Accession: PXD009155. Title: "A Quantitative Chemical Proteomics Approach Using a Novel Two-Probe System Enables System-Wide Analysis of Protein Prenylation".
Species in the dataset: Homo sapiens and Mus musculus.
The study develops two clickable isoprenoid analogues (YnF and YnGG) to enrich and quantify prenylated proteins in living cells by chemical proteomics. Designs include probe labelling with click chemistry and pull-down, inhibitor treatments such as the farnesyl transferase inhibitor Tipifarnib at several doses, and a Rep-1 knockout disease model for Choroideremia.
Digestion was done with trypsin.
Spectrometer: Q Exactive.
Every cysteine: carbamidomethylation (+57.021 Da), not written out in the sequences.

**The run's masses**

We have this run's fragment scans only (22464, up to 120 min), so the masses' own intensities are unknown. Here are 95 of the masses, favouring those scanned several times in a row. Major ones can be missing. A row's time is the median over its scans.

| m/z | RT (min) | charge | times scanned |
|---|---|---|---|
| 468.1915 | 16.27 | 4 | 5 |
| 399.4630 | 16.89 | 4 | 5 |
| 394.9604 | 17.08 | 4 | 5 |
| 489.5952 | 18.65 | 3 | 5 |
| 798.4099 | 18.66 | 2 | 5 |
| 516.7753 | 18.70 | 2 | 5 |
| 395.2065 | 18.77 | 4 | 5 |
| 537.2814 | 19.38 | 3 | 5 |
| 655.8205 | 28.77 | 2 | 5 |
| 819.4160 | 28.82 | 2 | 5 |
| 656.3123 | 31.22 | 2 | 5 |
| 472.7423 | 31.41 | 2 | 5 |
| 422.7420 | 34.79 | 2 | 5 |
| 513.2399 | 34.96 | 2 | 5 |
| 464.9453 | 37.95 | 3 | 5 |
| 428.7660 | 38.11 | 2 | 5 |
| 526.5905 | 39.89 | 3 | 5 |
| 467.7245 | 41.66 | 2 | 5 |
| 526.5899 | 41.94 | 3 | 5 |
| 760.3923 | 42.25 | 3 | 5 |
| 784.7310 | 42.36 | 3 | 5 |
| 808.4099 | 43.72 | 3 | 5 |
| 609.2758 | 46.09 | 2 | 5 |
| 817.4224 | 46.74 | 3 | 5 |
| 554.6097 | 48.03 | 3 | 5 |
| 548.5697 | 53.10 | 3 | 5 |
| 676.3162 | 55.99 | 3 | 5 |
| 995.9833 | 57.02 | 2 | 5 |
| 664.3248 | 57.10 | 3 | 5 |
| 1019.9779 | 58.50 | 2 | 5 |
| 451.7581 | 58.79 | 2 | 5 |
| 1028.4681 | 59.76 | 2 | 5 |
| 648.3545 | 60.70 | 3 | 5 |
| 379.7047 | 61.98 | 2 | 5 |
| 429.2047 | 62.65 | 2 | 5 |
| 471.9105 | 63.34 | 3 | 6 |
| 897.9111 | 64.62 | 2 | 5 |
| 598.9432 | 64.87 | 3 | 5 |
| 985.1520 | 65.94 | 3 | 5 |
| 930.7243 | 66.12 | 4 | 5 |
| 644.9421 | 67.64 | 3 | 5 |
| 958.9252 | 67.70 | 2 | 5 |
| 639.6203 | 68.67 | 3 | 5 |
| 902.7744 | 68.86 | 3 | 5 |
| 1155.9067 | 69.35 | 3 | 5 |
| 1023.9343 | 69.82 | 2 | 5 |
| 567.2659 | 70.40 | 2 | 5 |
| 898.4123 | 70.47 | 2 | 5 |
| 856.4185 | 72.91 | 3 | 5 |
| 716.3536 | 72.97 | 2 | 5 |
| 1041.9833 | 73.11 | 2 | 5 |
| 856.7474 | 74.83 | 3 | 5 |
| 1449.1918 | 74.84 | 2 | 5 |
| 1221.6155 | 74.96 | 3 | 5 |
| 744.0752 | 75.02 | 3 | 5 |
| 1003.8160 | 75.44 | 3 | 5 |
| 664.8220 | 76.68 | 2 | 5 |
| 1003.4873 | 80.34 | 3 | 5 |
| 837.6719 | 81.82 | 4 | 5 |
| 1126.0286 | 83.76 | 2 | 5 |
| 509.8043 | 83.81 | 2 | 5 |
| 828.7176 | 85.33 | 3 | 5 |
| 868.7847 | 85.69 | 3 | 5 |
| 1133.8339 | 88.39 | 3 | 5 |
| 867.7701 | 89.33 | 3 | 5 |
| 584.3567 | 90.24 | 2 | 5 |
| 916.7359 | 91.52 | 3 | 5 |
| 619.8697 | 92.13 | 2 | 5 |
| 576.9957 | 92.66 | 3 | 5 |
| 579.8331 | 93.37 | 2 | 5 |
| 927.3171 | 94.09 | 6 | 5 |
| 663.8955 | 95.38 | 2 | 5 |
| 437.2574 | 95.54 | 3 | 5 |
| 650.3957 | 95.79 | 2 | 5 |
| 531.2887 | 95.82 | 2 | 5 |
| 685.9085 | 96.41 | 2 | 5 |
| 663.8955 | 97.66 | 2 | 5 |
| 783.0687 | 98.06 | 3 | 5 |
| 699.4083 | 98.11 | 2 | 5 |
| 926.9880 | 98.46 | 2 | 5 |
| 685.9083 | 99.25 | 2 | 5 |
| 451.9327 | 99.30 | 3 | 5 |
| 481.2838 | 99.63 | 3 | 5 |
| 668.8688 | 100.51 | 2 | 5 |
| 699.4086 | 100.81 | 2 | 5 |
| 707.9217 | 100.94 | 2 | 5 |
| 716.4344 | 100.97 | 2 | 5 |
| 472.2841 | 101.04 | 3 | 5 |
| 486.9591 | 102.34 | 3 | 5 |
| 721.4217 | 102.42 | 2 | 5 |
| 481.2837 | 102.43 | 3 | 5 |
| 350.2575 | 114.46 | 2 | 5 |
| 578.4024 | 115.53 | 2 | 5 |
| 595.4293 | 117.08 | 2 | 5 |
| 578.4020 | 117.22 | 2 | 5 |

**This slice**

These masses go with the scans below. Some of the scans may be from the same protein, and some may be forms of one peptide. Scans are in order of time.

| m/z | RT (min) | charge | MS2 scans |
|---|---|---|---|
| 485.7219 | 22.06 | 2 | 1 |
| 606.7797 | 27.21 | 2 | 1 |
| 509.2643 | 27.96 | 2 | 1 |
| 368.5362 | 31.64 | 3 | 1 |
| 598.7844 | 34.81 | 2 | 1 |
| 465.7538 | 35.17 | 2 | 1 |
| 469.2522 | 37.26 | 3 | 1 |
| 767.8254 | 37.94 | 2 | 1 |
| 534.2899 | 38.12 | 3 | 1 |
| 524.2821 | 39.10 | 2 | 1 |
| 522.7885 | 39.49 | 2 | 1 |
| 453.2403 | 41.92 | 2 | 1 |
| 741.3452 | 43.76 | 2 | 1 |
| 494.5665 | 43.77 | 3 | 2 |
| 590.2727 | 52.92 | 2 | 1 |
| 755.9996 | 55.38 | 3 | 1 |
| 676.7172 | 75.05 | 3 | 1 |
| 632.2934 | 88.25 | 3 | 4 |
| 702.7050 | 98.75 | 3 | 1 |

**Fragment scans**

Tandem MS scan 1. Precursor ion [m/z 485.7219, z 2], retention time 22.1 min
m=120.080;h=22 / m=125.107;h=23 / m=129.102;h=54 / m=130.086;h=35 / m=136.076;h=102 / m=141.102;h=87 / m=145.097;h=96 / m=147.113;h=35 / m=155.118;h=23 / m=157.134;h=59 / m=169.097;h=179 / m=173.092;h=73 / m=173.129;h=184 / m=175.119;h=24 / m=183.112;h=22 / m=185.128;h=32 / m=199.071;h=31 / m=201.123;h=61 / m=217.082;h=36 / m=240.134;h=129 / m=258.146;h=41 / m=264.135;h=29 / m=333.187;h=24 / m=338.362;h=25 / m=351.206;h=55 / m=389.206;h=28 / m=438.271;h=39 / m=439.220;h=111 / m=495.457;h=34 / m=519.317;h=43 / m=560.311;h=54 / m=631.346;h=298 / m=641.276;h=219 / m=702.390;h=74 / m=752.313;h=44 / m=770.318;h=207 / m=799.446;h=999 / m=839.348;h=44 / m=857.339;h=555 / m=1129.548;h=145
Proposed peptide: LSESDYEK
Confidence in the match: high
From: Centromere protein F (CENPF, P49454)
Marked peaks:
147.113	y1
439.220	y3
641.276	y5
770.318	y6
857.339	y7
201.123	b2
129.102	y1-H2O
130.086	y1-NH3
258.146	y2-H2O
752.313	y6-H2O
839.348	y7-H2O
183.112	b2-H2O
173.129	a2
136.076	immonium Y
Likely co-fragmented peptide: TAPAANLASR (2+), giving b2 173.092, y1 175.119, y3 333.187, y5 560.311, y7 702.390, y8 799.446

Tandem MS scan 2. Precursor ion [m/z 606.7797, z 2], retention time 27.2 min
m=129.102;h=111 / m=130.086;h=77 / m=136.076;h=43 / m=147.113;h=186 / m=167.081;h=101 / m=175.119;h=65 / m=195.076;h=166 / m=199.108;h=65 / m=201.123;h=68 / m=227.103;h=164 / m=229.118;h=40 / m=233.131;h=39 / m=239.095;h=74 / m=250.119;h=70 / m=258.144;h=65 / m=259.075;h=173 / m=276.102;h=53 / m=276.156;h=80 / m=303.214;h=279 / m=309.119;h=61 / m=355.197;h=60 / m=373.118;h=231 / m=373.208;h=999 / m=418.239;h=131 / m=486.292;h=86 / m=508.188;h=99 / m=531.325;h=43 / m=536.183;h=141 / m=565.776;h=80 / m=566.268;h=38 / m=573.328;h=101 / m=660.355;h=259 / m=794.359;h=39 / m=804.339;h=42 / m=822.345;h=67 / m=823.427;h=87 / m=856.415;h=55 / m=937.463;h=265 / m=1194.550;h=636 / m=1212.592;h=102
Proposed peptide: QM[Oxidation]NYSSLPEK
Confidence in the match: high
From: Ras-related protein Rap-2c (RAP2C, Q9Y3L5)
Marked peaks:
147.113	y1
276.156	y2
373.208	y3
486.292	y4
573.328	y5
660.355	y6
823.427	y7
937.463	y8
276.102	b2
129.102	y1-H2O
130.086	y1-NH3
258.144	y2-H2O
355.197	y3-H2O
259.075	b2-NH3
373.118	b3-NH3
536.183	b4-NH3
822.345	b7-H2O
199.108	int PE-CO
201.123	int SL
227.103	int PE
136.076	immonium Y

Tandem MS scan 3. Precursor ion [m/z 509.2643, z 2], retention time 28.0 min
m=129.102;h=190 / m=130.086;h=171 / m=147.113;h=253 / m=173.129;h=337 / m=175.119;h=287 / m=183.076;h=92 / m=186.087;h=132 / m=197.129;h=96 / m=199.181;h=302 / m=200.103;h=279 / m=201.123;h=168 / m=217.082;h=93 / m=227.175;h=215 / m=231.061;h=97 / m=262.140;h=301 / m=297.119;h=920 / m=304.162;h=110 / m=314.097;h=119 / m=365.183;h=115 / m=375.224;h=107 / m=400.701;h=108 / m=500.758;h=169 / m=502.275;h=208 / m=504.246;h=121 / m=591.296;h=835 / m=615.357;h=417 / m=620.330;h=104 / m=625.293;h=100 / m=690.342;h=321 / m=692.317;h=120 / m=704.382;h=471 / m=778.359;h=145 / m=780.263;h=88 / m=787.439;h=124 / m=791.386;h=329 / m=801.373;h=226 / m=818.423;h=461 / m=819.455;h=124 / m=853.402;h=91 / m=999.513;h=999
Proposed peptide: QGQLSELDK
Confidence in the match: high
From: Centromere protein F (CENPF, P49454)
Marked peaks:
147.113	y1
262.140	y2
375.224	y3
591.296	y5
704.382	y6
186.087	b2
129.102	y1-H2O
130.086	y1-NH3
297.119	b3-NH3
625.293	b6-H2O
853.402	b8-H2O

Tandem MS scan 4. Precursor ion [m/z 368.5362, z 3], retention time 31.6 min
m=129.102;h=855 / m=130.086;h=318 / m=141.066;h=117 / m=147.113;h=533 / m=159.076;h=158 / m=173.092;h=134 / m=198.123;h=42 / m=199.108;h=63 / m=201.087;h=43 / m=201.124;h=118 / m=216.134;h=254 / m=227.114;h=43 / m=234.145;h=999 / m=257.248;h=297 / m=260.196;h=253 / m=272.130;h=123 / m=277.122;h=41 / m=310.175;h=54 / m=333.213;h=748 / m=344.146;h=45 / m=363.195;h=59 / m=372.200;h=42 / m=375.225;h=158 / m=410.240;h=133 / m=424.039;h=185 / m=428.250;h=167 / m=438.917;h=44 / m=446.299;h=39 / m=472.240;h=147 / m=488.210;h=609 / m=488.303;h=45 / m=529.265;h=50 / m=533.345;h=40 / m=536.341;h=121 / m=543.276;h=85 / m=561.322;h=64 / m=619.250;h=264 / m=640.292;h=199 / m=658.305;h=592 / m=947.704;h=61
Proposed peptide: GEKLDDLVSK
Confidence in the match: high
From: Synaptobrevin homolog YKT6 (YKT6, O15498)
Marked peaks:
147.113	y1
234.145	y2
333.213	y3
446.299	y4
561.322	y5
428.250	b4
543.276	b5
658.305	b6
129.102	y1-H2O
130.086	y1-NH3
216.134	y2-H2O
410.240	b4-H2O
640.292	b6-H2O
159.076	a2
344.146	int LDD
472.240	int KLDD

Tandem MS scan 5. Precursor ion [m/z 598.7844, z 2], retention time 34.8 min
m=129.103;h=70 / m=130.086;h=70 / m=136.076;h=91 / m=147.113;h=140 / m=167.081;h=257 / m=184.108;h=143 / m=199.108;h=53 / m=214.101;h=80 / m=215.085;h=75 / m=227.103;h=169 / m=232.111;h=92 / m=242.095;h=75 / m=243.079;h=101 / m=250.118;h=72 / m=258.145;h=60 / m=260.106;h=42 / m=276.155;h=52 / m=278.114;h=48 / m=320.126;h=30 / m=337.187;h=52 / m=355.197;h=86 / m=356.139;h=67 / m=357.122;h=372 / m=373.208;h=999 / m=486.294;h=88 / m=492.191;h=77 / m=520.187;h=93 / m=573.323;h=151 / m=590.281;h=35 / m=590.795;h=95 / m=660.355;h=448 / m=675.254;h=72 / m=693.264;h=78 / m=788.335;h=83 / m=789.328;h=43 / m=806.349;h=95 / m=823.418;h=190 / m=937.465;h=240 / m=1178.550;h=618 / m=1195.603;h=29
Compared with scan 2, this peptide measures about 15.99 Da lighter. The peaks in common include that scan's y1, y2, y3, y4, y5, y6, y7 and y8. Moved by the same mass: that scan's b2 to 260.106.
Proposed peptide: QMNYSSLPEK
Confidence in the match: high
From: Ras-related protein Rap-2c (RAP2C, Q9Y3L5)
Marked peaks:
147.113	y1
276.155	y2
373.208	y3
486.294	y4
573.323	y5
660.355	y6
823.418	y7
937.465	y8
260.106	b2
129.103	y1-H2O
130.086	y1-NH3
258.145	y2-H2O
355.197	y3-H2O
242.095	b2-H2O
243.079	b2-NH3
356.139	b3-H2O
357.122	b3-NH3
520.187	b4-NH3
693.264	b6-H2O
806.349	b7-H2O
232.111	a2
199.108	int PE-CO
227.103	int PE
250.118	int NY-CO
278.114	int NY
136.076	immonium Y

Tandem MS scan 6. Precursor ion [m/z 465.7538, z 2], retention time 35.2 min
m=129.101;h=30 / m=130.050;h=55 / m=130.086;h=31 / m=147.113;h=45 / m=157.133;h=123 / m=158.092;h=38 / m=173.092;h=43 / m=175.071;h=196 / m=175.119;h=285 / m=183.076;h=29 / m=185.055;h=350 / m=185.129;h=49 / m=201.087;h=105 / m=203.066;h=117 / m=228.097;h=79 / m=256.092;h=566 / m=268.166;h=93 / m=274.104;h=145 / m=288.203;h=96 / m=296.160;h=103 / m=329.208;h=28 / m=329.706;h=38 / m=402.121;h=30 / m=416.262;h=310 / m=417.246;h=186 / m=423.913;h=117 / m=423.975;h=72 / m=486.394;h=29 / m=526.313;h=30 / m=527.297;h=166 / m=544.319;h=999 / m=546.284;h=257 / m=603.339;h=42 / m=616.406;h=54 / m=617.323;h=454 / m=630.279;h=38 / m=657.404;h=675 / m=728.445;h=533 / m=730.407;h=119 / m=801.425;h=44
Proposed peptide: DSALQQLR
Confidence in the match: high
From: Centrosomal protein of 85 kDa (CEP85, Q6P2H3)
Marked peaks:
175.119	y1
288.203	y2
416.262	y3
544.319	y4
657.404	y5
329.208	y5++
728.445	y6
203.066	b2
274.104	b3
158.092	y1-NH3
526.313	y4-H2O
527.297	y4-NH3
185.055	b2-H2O
256.092	b3-H2O
175.071	a2
157.133	int AL-CO
185.129	int AL

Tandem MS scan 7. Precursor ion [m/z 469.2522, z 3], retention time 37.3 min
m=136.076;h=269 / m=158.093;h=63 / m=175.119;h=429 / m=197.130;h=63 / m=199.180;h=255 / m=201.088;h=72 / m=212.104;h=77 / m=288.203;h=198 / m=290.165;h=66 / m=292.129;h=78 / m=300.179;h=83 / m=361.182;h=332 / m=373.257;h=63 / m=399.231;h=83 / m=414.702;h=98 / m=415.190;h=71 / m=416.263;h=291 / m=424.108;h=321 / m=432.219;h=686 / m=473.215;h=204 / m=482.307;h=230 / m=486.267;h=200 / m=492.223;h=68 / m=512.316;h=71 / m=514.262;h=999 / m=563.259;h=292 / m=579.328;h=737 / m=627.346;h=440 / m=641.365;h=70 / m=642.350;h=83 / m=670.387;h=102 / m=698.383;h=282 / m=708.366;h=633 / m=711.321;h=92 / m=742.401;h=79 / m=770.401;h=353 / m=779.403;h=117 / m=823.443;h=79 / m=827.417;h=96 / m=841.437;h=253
Proposed peptide: VREEIAEYQLR
Confidence in the match: high
From: Centromere protein F (CENPF, P49454)
Marked peaks:
175.119	y1
288.203	y2
416.263	y3
579.328	y4
290.165	y4++
708.366	y5
779.403	y6
514.262	b4
627.346	b5
698.383	b6
827.417	b7
158.093	y1-NH3
399.231	y3-NH3
486.267	a4
670.387	a6
201.088	int AE
292.129	int YQ
136.076	immonium Y
Likely co-fragmented peptide: IRELEEAMAGER (3+), giving y3 361.182, y4 432.219, b4 512.316, y5 563.259, b5 641.365, b6 770.401, b7 841.437

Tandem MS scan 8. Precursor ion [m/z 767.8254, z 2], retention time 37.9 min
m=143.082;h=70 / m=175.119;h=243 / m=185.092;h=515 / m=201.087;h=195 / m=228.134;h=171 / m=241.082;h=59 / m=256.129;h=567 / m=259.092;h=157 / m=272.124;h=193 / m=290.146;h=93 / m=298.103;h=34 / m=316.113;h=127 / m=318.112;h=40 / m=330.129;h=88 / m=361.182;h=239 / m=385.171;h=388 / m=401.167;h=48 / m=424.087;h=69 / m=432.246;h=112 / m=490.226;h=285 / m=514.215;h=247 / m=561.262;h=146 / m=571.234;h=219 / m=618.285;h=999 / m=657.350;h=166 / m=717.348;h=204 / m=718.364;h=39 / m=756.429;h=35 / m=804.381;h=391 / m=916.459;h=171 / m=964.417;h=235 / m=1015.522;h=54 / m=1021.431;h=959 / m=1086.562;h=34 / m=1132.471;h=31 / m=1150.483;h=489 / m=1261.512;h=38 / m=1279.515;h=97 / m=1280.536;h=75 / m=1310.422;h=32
Proposed peptide: [Acetyl]-AAAEEGCSVGAEADR
Confidence in the match: high
From: Peroxisomal biogenesis factor 19 (PEX19, P40855)
Marked peaks:
175.119	y1
290.146	y2
361.182	y3
490.226	y4
561.262	y5
618.285	y6
717.348	y7
804.381	y8
964.417	y9
1021.431	y10
1150.483	y11
1279.515	y12
185.092	b2
256.129	b3
385.171	b4
514.215	b5
571.234	b6
1132.471	y11-H2O
1261.512	y12-H2O
228.134	a3
143.082	int AA
201.087	int AE
241.082	int EE-H2O
259.092	int EE
272.124	int AAE
298.103	int EEG-H2O
316.113	int EEG
330.129	int AEE
401.167	int AAEE
Likely co-fragmented peptide: MADEAVCVGPAPTSK (2+), giving b3 318.112, y4 432.246, y8 756.429, y9 916.459, y10 1015.522, y11 1086.562

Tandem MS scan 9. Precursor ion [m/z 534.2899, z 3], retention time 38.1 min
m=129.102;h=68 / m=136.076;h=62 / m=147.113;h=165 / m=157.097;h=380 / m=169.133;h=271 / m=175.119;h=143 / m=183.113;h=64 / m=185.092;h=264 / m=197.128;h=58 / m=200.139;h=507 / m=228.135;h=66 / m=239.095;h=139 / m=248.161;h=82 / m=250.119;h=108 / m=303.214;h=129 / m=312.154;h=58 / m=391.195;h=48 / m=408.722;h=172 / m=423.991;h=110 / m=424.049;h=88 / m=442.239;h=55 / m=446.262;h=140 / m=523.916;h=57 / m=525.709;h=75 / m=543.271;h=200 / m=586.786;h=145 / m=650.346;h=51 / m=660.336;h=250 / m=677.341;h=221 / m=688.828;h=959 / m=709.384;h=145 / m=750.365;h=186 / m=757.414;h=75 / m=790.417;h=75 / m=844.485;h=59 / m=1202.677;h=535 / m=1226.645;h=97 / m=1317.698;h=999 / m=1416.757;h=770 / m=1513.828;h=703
Proposed peptide: SPVDSGTILREPTTK
Confidence in the match: high
From: Centromere protein F (CENPF, P49454)
Marked peaks:
147.113	y1
248.161	y2
446.262	y4
844.485	y7
1202.677	y11
1317.698	y12
1416.757	y13
1513.828	y14
757.414	y14++
185.092	b2
677.341	b13++
129.102	y1-H2O
650.346	y12-H2O++
157.097	a2
169.133	int PV-CO
197.128	int PV
312.154	int PVD

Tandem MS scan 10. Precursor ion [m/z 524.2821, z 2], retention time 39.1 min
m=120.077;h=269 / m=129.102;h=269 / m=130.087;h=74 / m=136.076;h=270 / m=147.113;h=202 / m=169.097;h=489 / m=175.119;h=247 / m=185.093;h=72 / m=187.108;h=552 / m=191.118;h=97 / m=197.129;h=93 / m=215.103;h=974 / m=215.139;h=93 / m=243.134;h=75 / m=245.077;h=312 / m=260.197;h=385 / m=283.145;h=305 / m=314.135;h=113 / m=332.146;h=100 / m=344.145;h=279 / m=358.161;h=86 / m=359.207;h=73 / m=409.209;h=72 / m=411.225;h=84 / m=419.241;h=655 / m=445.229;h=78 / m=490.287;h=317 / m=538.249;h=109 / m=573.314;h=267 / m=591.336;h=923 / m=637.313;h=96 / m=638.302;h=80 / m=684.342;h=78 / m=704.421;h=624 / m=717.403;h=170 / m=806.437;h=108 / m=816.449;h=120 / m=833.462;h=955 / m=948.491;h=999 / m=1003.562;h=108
Proposed peptide: VDELTTEIK
Confidence in the match: high
From: Centromere protein F (CENPF, P49454)
Marked peaks:
147.113	y1
260.197	y2
490.287	y4
591.336	y5
704.421	y6
833.462	y7
948.491	y8
215.103	b2
344.145	b3
129.102	y1-H2O
130.087	y1-NH3
187.108	a2
197.129	int LT-H2O
215.139	int LT
243.134	int EL
245.077	int DE
314.135	int TTE-H2O
332.146	int TTE
358.161	int DEL
445.229	int ELTT

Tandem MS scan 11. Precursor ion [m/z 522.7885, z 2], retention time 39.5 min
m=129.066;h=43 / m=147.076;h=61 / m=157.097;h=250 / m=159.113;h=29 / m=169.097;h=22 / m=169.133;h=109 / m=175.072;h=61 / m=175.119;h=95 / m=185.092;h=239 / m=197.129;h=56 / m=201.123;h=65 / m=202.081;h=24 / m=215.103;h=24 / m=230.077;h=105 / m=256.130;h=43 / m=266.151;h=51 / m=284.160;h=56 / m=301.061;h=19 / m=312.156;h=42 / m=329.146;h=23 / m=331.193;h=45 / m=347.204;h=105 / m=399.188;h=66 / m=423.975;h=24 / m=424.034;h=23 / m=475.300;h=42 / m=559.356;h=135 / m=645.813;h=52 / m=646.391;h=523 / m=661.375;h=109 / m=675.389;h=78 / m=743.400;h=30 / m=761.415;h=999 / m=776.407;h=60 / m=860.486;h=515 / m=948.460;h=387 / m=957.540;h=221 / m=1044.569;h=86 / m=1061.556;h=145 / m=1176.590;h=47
Relative to scan 9, the neutral mass is about 556.29 Da lighter. Shared peaks include scan 9's b2. Shifted by that mass: that scan's y11 to 646.391 (y6 here), y12 to 761.415 (y7 here), y13 to 860.486 (y8 here), y14 to 957.540 (y9 here).
Proposed peptide: SPVDSGTILR
Confidence in the match: high
From: Centromere protein F (CENPF, P49454)
Marked peaks:
175.119	y1
559.356	y5
646.391	y6
761.415	y7
860.486	y8
957.540	y9
185.092	b2
284.160	b3
399.188	b4
743.400	y7-H2O
266.151	b3-H2O
157.097	a2
1044.569	prec
169.133	int PV-CO
197.129	int PV
215.103	int VD
312.156	int PVD
Likely co-fragmented peptide: SSVNDIGDDWKATR (3+), giving b2 175.072, y3 347.204, y4 475.300, y5 661.375, y6 776.407, y8 948.460

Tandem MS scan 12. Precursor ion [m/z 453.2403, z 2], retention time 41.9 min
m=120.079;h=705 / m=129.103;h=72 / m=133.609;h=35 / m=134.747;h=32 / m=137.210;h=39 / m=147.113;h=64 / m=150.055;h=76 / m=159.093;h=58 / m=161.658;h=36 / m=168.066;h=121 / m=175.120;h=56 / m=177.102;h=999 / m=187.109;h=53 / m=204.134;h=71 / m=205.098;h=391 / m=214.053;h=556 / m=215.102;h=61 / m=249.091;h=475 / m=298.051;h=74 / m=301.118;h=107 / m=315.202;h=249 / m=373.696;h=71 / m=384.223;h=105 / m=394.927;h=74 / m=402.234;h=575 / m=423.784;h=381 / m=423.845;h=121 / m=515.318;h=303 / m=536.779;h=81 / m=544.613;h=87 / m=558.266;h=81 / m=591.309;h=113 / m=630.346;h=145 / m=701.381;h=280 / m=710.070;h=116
Proposed peptide: GFADIPTGK
Confidence in the match: high
From: Centromere protein F (CENPF, P49454)
Marked peaks:
147.113	y1
204.134	y2
402.234	y4
515.318	y5
630.346	y6
701.381	y7
205.098	b2
129.103	y1-H2O
187.109	y2-NH3
384.223	y4-H2O
177.102	a2
120.079	immonium F

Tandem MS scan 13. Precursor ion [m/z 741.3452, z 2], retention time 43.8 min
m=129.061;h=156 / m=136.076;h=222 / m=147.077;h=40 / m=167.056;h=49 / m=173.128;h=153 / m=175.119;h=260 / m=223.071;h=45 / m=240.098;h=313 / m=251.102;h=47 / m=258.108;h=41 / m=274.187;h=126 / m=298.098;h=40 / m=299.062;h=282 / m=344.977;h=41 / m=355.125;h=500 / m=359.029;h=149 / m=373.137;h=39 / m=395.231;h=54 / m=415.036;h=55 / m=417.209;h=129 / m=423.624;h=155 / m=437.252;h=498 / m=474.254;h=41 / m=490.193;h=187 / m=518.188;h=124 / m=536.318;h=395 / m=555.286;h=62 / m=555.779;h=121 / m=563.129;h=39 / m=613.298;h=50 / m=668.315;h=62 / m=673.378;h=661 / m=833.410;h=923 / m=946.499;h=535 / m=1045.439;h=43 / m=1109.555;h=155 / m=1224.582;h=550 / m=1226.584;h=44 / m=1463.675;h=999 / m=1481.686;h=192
Proposed peptide: EQDYLCHVYVR
Confidence in the match: high
From: Synaptobrevin homolog YKT6 (YKT6, O15498)
Marked peaks:
175.119	y1
274.187	y2
437.252	y3
536.318	y4
673.378	y5
833.410	y6
417.209	y6++
946.499	y7
1109.555	y8
555.286	y8++
1224.582	y9
258.108	b2
373.137	b3
1045.439	b8
668.315	y10-NH3++
240.098	b2-H2O
355.125	b3-H2O
518.188	b4-H2O
1481.686	prec
298.098	int CH
136.076	immonium Y

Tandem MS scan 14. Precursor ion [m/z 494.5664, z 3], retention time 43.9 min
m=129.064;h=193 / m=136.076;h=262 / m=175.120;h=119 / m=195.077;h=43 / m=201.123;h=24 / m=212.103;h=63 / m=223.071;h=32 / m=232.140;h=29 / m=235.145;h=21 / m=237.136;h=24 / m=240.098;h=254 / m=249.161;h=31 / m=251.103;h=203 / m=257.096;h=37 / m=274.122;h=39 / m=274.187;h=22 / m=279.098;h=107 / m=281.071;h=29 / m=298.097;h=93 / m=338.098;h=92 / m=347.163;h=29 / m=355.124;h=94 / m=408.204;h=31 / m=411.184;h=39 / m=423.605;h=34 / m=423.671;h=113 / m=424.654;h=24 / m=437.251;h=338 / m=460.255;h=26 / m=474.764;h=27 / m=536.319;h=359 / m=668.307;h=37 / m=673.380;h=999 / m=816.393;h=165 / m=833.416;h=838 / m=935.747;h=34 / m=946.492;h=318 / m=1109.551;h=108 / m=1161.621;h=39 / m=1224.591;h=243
Same neutral mass as scan 13, at another charge and at about the same time. Shared peaks include scan 13's y2, y3, y4, y5, y6, y7, y8 and y9.
Proposed peptide: EQDYLCHVYVR
Confidence in the match: high
From: Synaptobrevin homolog YKT6 (YKT6, O15498)
Marked peaks:
175.120	y1
274.187	y2
437.251	y3
536.319	y4
673.380	y5
833.416	y6
946.492	y7
1109.551	y8
1224.591	y9
816.393	y6-NH3
668.307	y10-NH3++
240.098	b2-H2O
355.124	b3-H2O
237.136	int HV
251.103	int DY-CO
274.122	int LC
279.098	int DY
298.097	int CH
411.184	int LCH
136.076	immonium Y

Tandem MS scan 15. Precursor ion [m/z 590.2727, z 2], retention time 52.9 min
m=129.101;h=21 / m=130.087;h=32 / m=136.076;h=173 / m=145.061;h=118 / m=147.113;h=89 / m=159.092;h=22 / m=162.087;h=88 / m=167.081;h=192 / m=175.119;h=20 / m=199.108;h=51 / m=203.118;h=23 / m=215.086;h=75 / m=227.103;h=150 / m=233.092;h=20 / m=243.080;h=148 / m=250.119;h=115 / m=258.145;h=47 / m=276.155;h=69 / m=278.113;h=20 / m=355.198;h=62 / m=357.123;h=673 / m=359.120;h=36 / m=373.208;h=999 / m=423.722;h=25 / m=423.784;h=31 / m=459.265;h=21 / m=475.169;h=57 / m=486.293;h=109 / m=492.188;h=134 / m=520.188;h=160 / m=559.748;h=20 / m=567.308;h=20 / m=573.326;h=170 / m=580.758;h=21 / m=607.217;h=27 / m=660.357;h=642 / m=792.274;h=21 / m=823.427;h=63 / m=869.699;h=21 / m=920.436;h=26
Relative to scan 5, this peptide measures about 17.02 Da lighter. Recurring here: scan 5's y1, y2, y3, y4, y5, y6 and y7. Moved by the same mass: that scan's b2 to 243.080.
Proposed peptide: [Gln->pyro-Glu]-QMNYSSLPEK
Confidence in the match: high
From: Ras-related protein Rap-2c (RAP2C, Q9Y3L5)
Marked peaks:
147.113	y1
276.155	y2
373.208	y3
486.293	y4
573.326	y5
660.357	y6
823.427	y7
243.080	b2
357.123	b3
520.188	b4
607.217	b5
129.101	y1-H2O
130.087	y1-NH3
258.145	y2-H2O
355.198	y3-H2O
920.436	y8-NH3
215.086	a2
199.108	int PE-CO
227.103	int PE
250.119	int NY-CO
278.113	int NY
136.076	immonium Y

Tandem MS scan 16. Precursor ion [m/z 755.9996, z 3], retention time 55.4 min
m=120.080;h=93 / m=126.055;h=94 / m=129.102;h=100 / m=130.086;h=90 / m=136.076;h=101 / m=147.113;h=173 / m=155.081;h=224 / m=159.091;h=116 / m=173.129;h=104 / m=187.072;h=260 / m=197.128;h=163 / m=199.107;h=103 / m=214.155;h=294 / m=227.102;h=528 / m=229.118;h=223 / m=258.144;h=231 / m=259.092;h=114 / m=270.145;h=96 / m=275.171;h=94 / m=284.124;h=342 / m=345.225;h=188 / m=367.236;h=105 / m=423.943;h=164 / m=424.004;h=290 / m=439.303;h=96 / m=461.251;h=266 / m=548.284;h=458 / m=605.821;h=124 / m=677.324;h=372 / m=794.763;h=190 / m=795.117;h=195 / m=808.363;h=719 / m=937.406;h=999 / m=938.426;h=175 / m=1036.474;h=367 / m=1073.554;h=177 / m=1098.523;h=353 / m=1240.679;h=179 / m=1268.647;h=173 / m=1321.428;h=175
Proposed peptide: QSVEETSGEGPEVEMESWQK
Confidence in the match: fairly high
From: Centrosomal protein of 85 kDa (CEP85, Q6P2H3)
Marked peaks:
147.113	y1
275.171	y2
461.251	y3
548.284	y4
677.324	y5
808.363	y6
937.406	y7
1036.474	y8
129.102	y1-H2O
130.086	y1-NH3
258.144	y2-NH3
155.081	int GP
187.072	int GE
199.107	int PE-CO
227.102	int PE
229.118	int VE
259.092	int EE
284.124	int EGP
159.091	immonium W

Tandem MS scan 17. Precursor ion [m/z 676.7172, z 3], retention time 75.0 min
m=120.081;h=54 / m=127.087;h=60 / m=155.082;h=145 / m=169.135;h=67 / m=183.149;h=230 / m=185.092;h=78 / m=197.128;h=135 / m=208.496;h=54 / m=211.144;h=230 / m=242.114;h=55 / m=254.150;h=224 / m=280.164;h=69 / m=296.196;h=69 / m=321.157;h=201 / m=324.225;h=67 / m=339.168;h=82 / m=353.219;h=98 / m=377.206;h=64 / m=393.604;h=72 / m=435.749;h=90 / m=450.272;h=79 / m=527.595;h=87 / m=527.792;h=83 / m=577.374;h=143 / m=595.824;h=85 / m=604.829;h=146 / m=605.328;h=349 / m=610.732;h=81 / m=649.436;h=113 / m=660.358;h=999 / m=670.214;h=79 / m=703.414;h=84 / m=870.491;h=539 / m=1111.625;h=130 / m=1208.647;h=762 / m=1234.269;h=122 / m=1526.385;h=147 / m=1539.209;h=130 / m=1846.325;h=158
Proposed peptide: GSPLLGPVVPGPSPIPSVTEK
Confidence in the match: fairly high
From: Centromere protein F (CENPF, P49454)
Marked peaks:
377.206	y3
660.358	y6
870.491	y8
435.749	y8++
527.792	y10++
1208.647	y12
604.829	y12++
242.114	b3
595.824	y12-H2O++
450.272	b5-H2O
703.414	b8-H2O
127.087	int GP-CO
155.082	int GP
169.135	int PV-CO
183.149	int PL-CO
185.092	int SP
197.128	int PV
211.144	int PL
254.150	int GPV
296.196	int PVV
324.225	int PLL
339.168	int PGPS
353.219	int GPVV
577.374	int PLLGPV

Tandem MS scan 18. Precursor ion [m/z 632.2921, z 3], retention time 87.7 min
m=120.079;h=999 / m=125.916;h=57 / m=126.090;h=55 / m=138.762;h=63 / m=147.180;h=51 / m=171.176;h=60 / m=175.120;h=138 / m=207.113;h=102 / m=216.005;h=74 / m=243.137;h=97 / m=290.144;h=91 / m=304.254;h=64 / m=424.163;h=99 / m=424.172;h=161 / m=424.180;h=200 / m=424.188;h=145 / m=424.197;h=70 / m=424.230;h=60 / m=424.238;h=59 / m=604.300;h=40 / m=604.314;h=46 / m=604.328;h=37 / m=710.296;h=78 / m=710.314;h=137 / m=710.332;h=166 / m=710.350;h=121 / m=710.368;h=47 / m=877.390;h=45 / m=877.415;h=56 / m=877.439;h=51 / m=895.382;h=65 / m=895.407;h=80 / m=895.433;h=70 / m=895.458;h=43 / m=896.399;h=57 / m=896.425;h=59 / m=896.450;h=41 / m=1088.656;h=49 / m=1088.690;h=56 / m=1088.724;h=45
Proposed peptide: not identified

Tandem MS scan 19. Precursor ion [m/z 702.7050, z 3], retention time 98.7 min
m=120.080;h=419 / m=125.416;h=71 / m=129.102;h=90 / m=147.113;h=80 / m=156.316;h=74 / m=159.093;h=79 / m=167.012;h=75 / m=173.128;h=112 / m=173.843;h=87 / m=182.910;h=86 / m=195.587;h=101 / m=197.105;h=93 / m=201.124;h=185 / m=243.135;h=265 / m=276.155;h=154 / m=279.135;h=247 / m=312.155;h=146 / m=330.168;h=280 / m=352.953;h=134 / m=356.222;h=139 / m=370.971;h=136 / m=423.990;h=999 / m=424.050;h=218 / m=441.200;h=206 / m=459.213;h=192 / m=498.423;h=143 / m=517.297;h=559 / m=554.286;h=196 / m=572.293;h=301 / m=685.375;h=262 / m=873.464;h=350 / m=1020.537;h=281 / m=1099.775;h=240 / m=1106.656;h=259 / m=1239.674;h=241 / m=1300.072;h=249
Proposed peptide: ISELEIINSSFENILQEK
Confidence in the match: high
From: Centromere protein F (CENPF, P49454)
Marked peaks:
147.113	y1
276.155	y2
517.297	y4
873.464	y7
1020.537	y8
554.286	y9++
201.124	b2
330.168	b3
572.293	b5
685.375	b6
129.102	y1-H2O
312.155	b3-H2O
173.128	a2
243.135	int EL
120.080	immonium F

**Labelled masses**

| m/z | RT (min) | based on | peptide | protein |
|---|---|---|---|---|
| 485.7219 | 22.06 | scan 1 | LSESDYEK | CENPF |
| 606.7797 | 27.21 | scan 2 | QM[Oxidation]NYSSLPEK | RAP2C |
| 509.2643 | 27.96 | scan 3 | QGQLSELDK | CENPF |
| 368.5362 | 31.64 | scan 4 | GEKLDDLVSK | YKT6 |
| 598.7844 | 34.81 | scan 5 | QMNYSSLPEK | RAP2C |
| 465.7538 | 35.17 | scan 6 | DSALQQLR | CEP85 |
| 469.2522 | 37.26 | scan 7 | VREEIAEYQLR | CENPF |
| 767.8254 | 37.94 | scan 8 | [Acetyl]-AAAEEGCSVGAEADR | PEX19 |
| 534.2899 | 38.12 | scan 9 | SPVDSGTILREPTTK | CENPF |
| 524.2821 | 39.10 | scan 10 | VDELTTEIK | CENPF |
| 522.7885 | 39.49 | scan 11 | SPVDSGTILR | CENPF |
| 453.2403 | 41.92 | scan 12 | GFADIPTGK | CENPF |
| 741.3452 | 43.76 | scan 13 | EQDYLCHVYVR | YKT6 |
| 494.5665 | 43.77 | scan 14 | EQDYLCHVYVR | YKT6 |
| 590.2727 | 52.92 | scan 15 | [Gln->pyro-Glu]-QMNYSSLPEK | RAP2C |
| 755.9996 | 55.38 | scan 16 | QSVEETSGEGPEVEMESWQK | CEP85 |
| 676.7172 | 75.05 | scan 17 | GSPLLGPVVPGPSPIPSVTEK | CENPF |
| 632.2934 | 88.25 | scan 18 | unknown | - |
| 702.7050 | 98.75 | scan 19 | ISELEIINSSFENILQEK | CENPF |

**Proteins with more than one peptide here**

- Scans 1, 3, 7, 9, 10, 11, 12, 17 and 19: 9 peptides of Centromere protein F (CENPF, P49454). These scans cover residues 2079-2086, 2223-2231, 2408-2425, 2692-2702, 2836-2844, 2899-2919, 2988-2996 and 3054-3068 of its 3114 residues.
- Scans 4, 13 and 14: 2 peptides of Synaptobrevin homolog YKT6 (YKT6, O15498). These scans cover residues 61-71 and 164-173 of its 198 residues.
- Scans 6 and 16: 2 peptides of Centrosomal protein of 85 kDa (CEP85, Q6P2H3). These scans cover residues 555-574 and 622-629 of its 762 residues.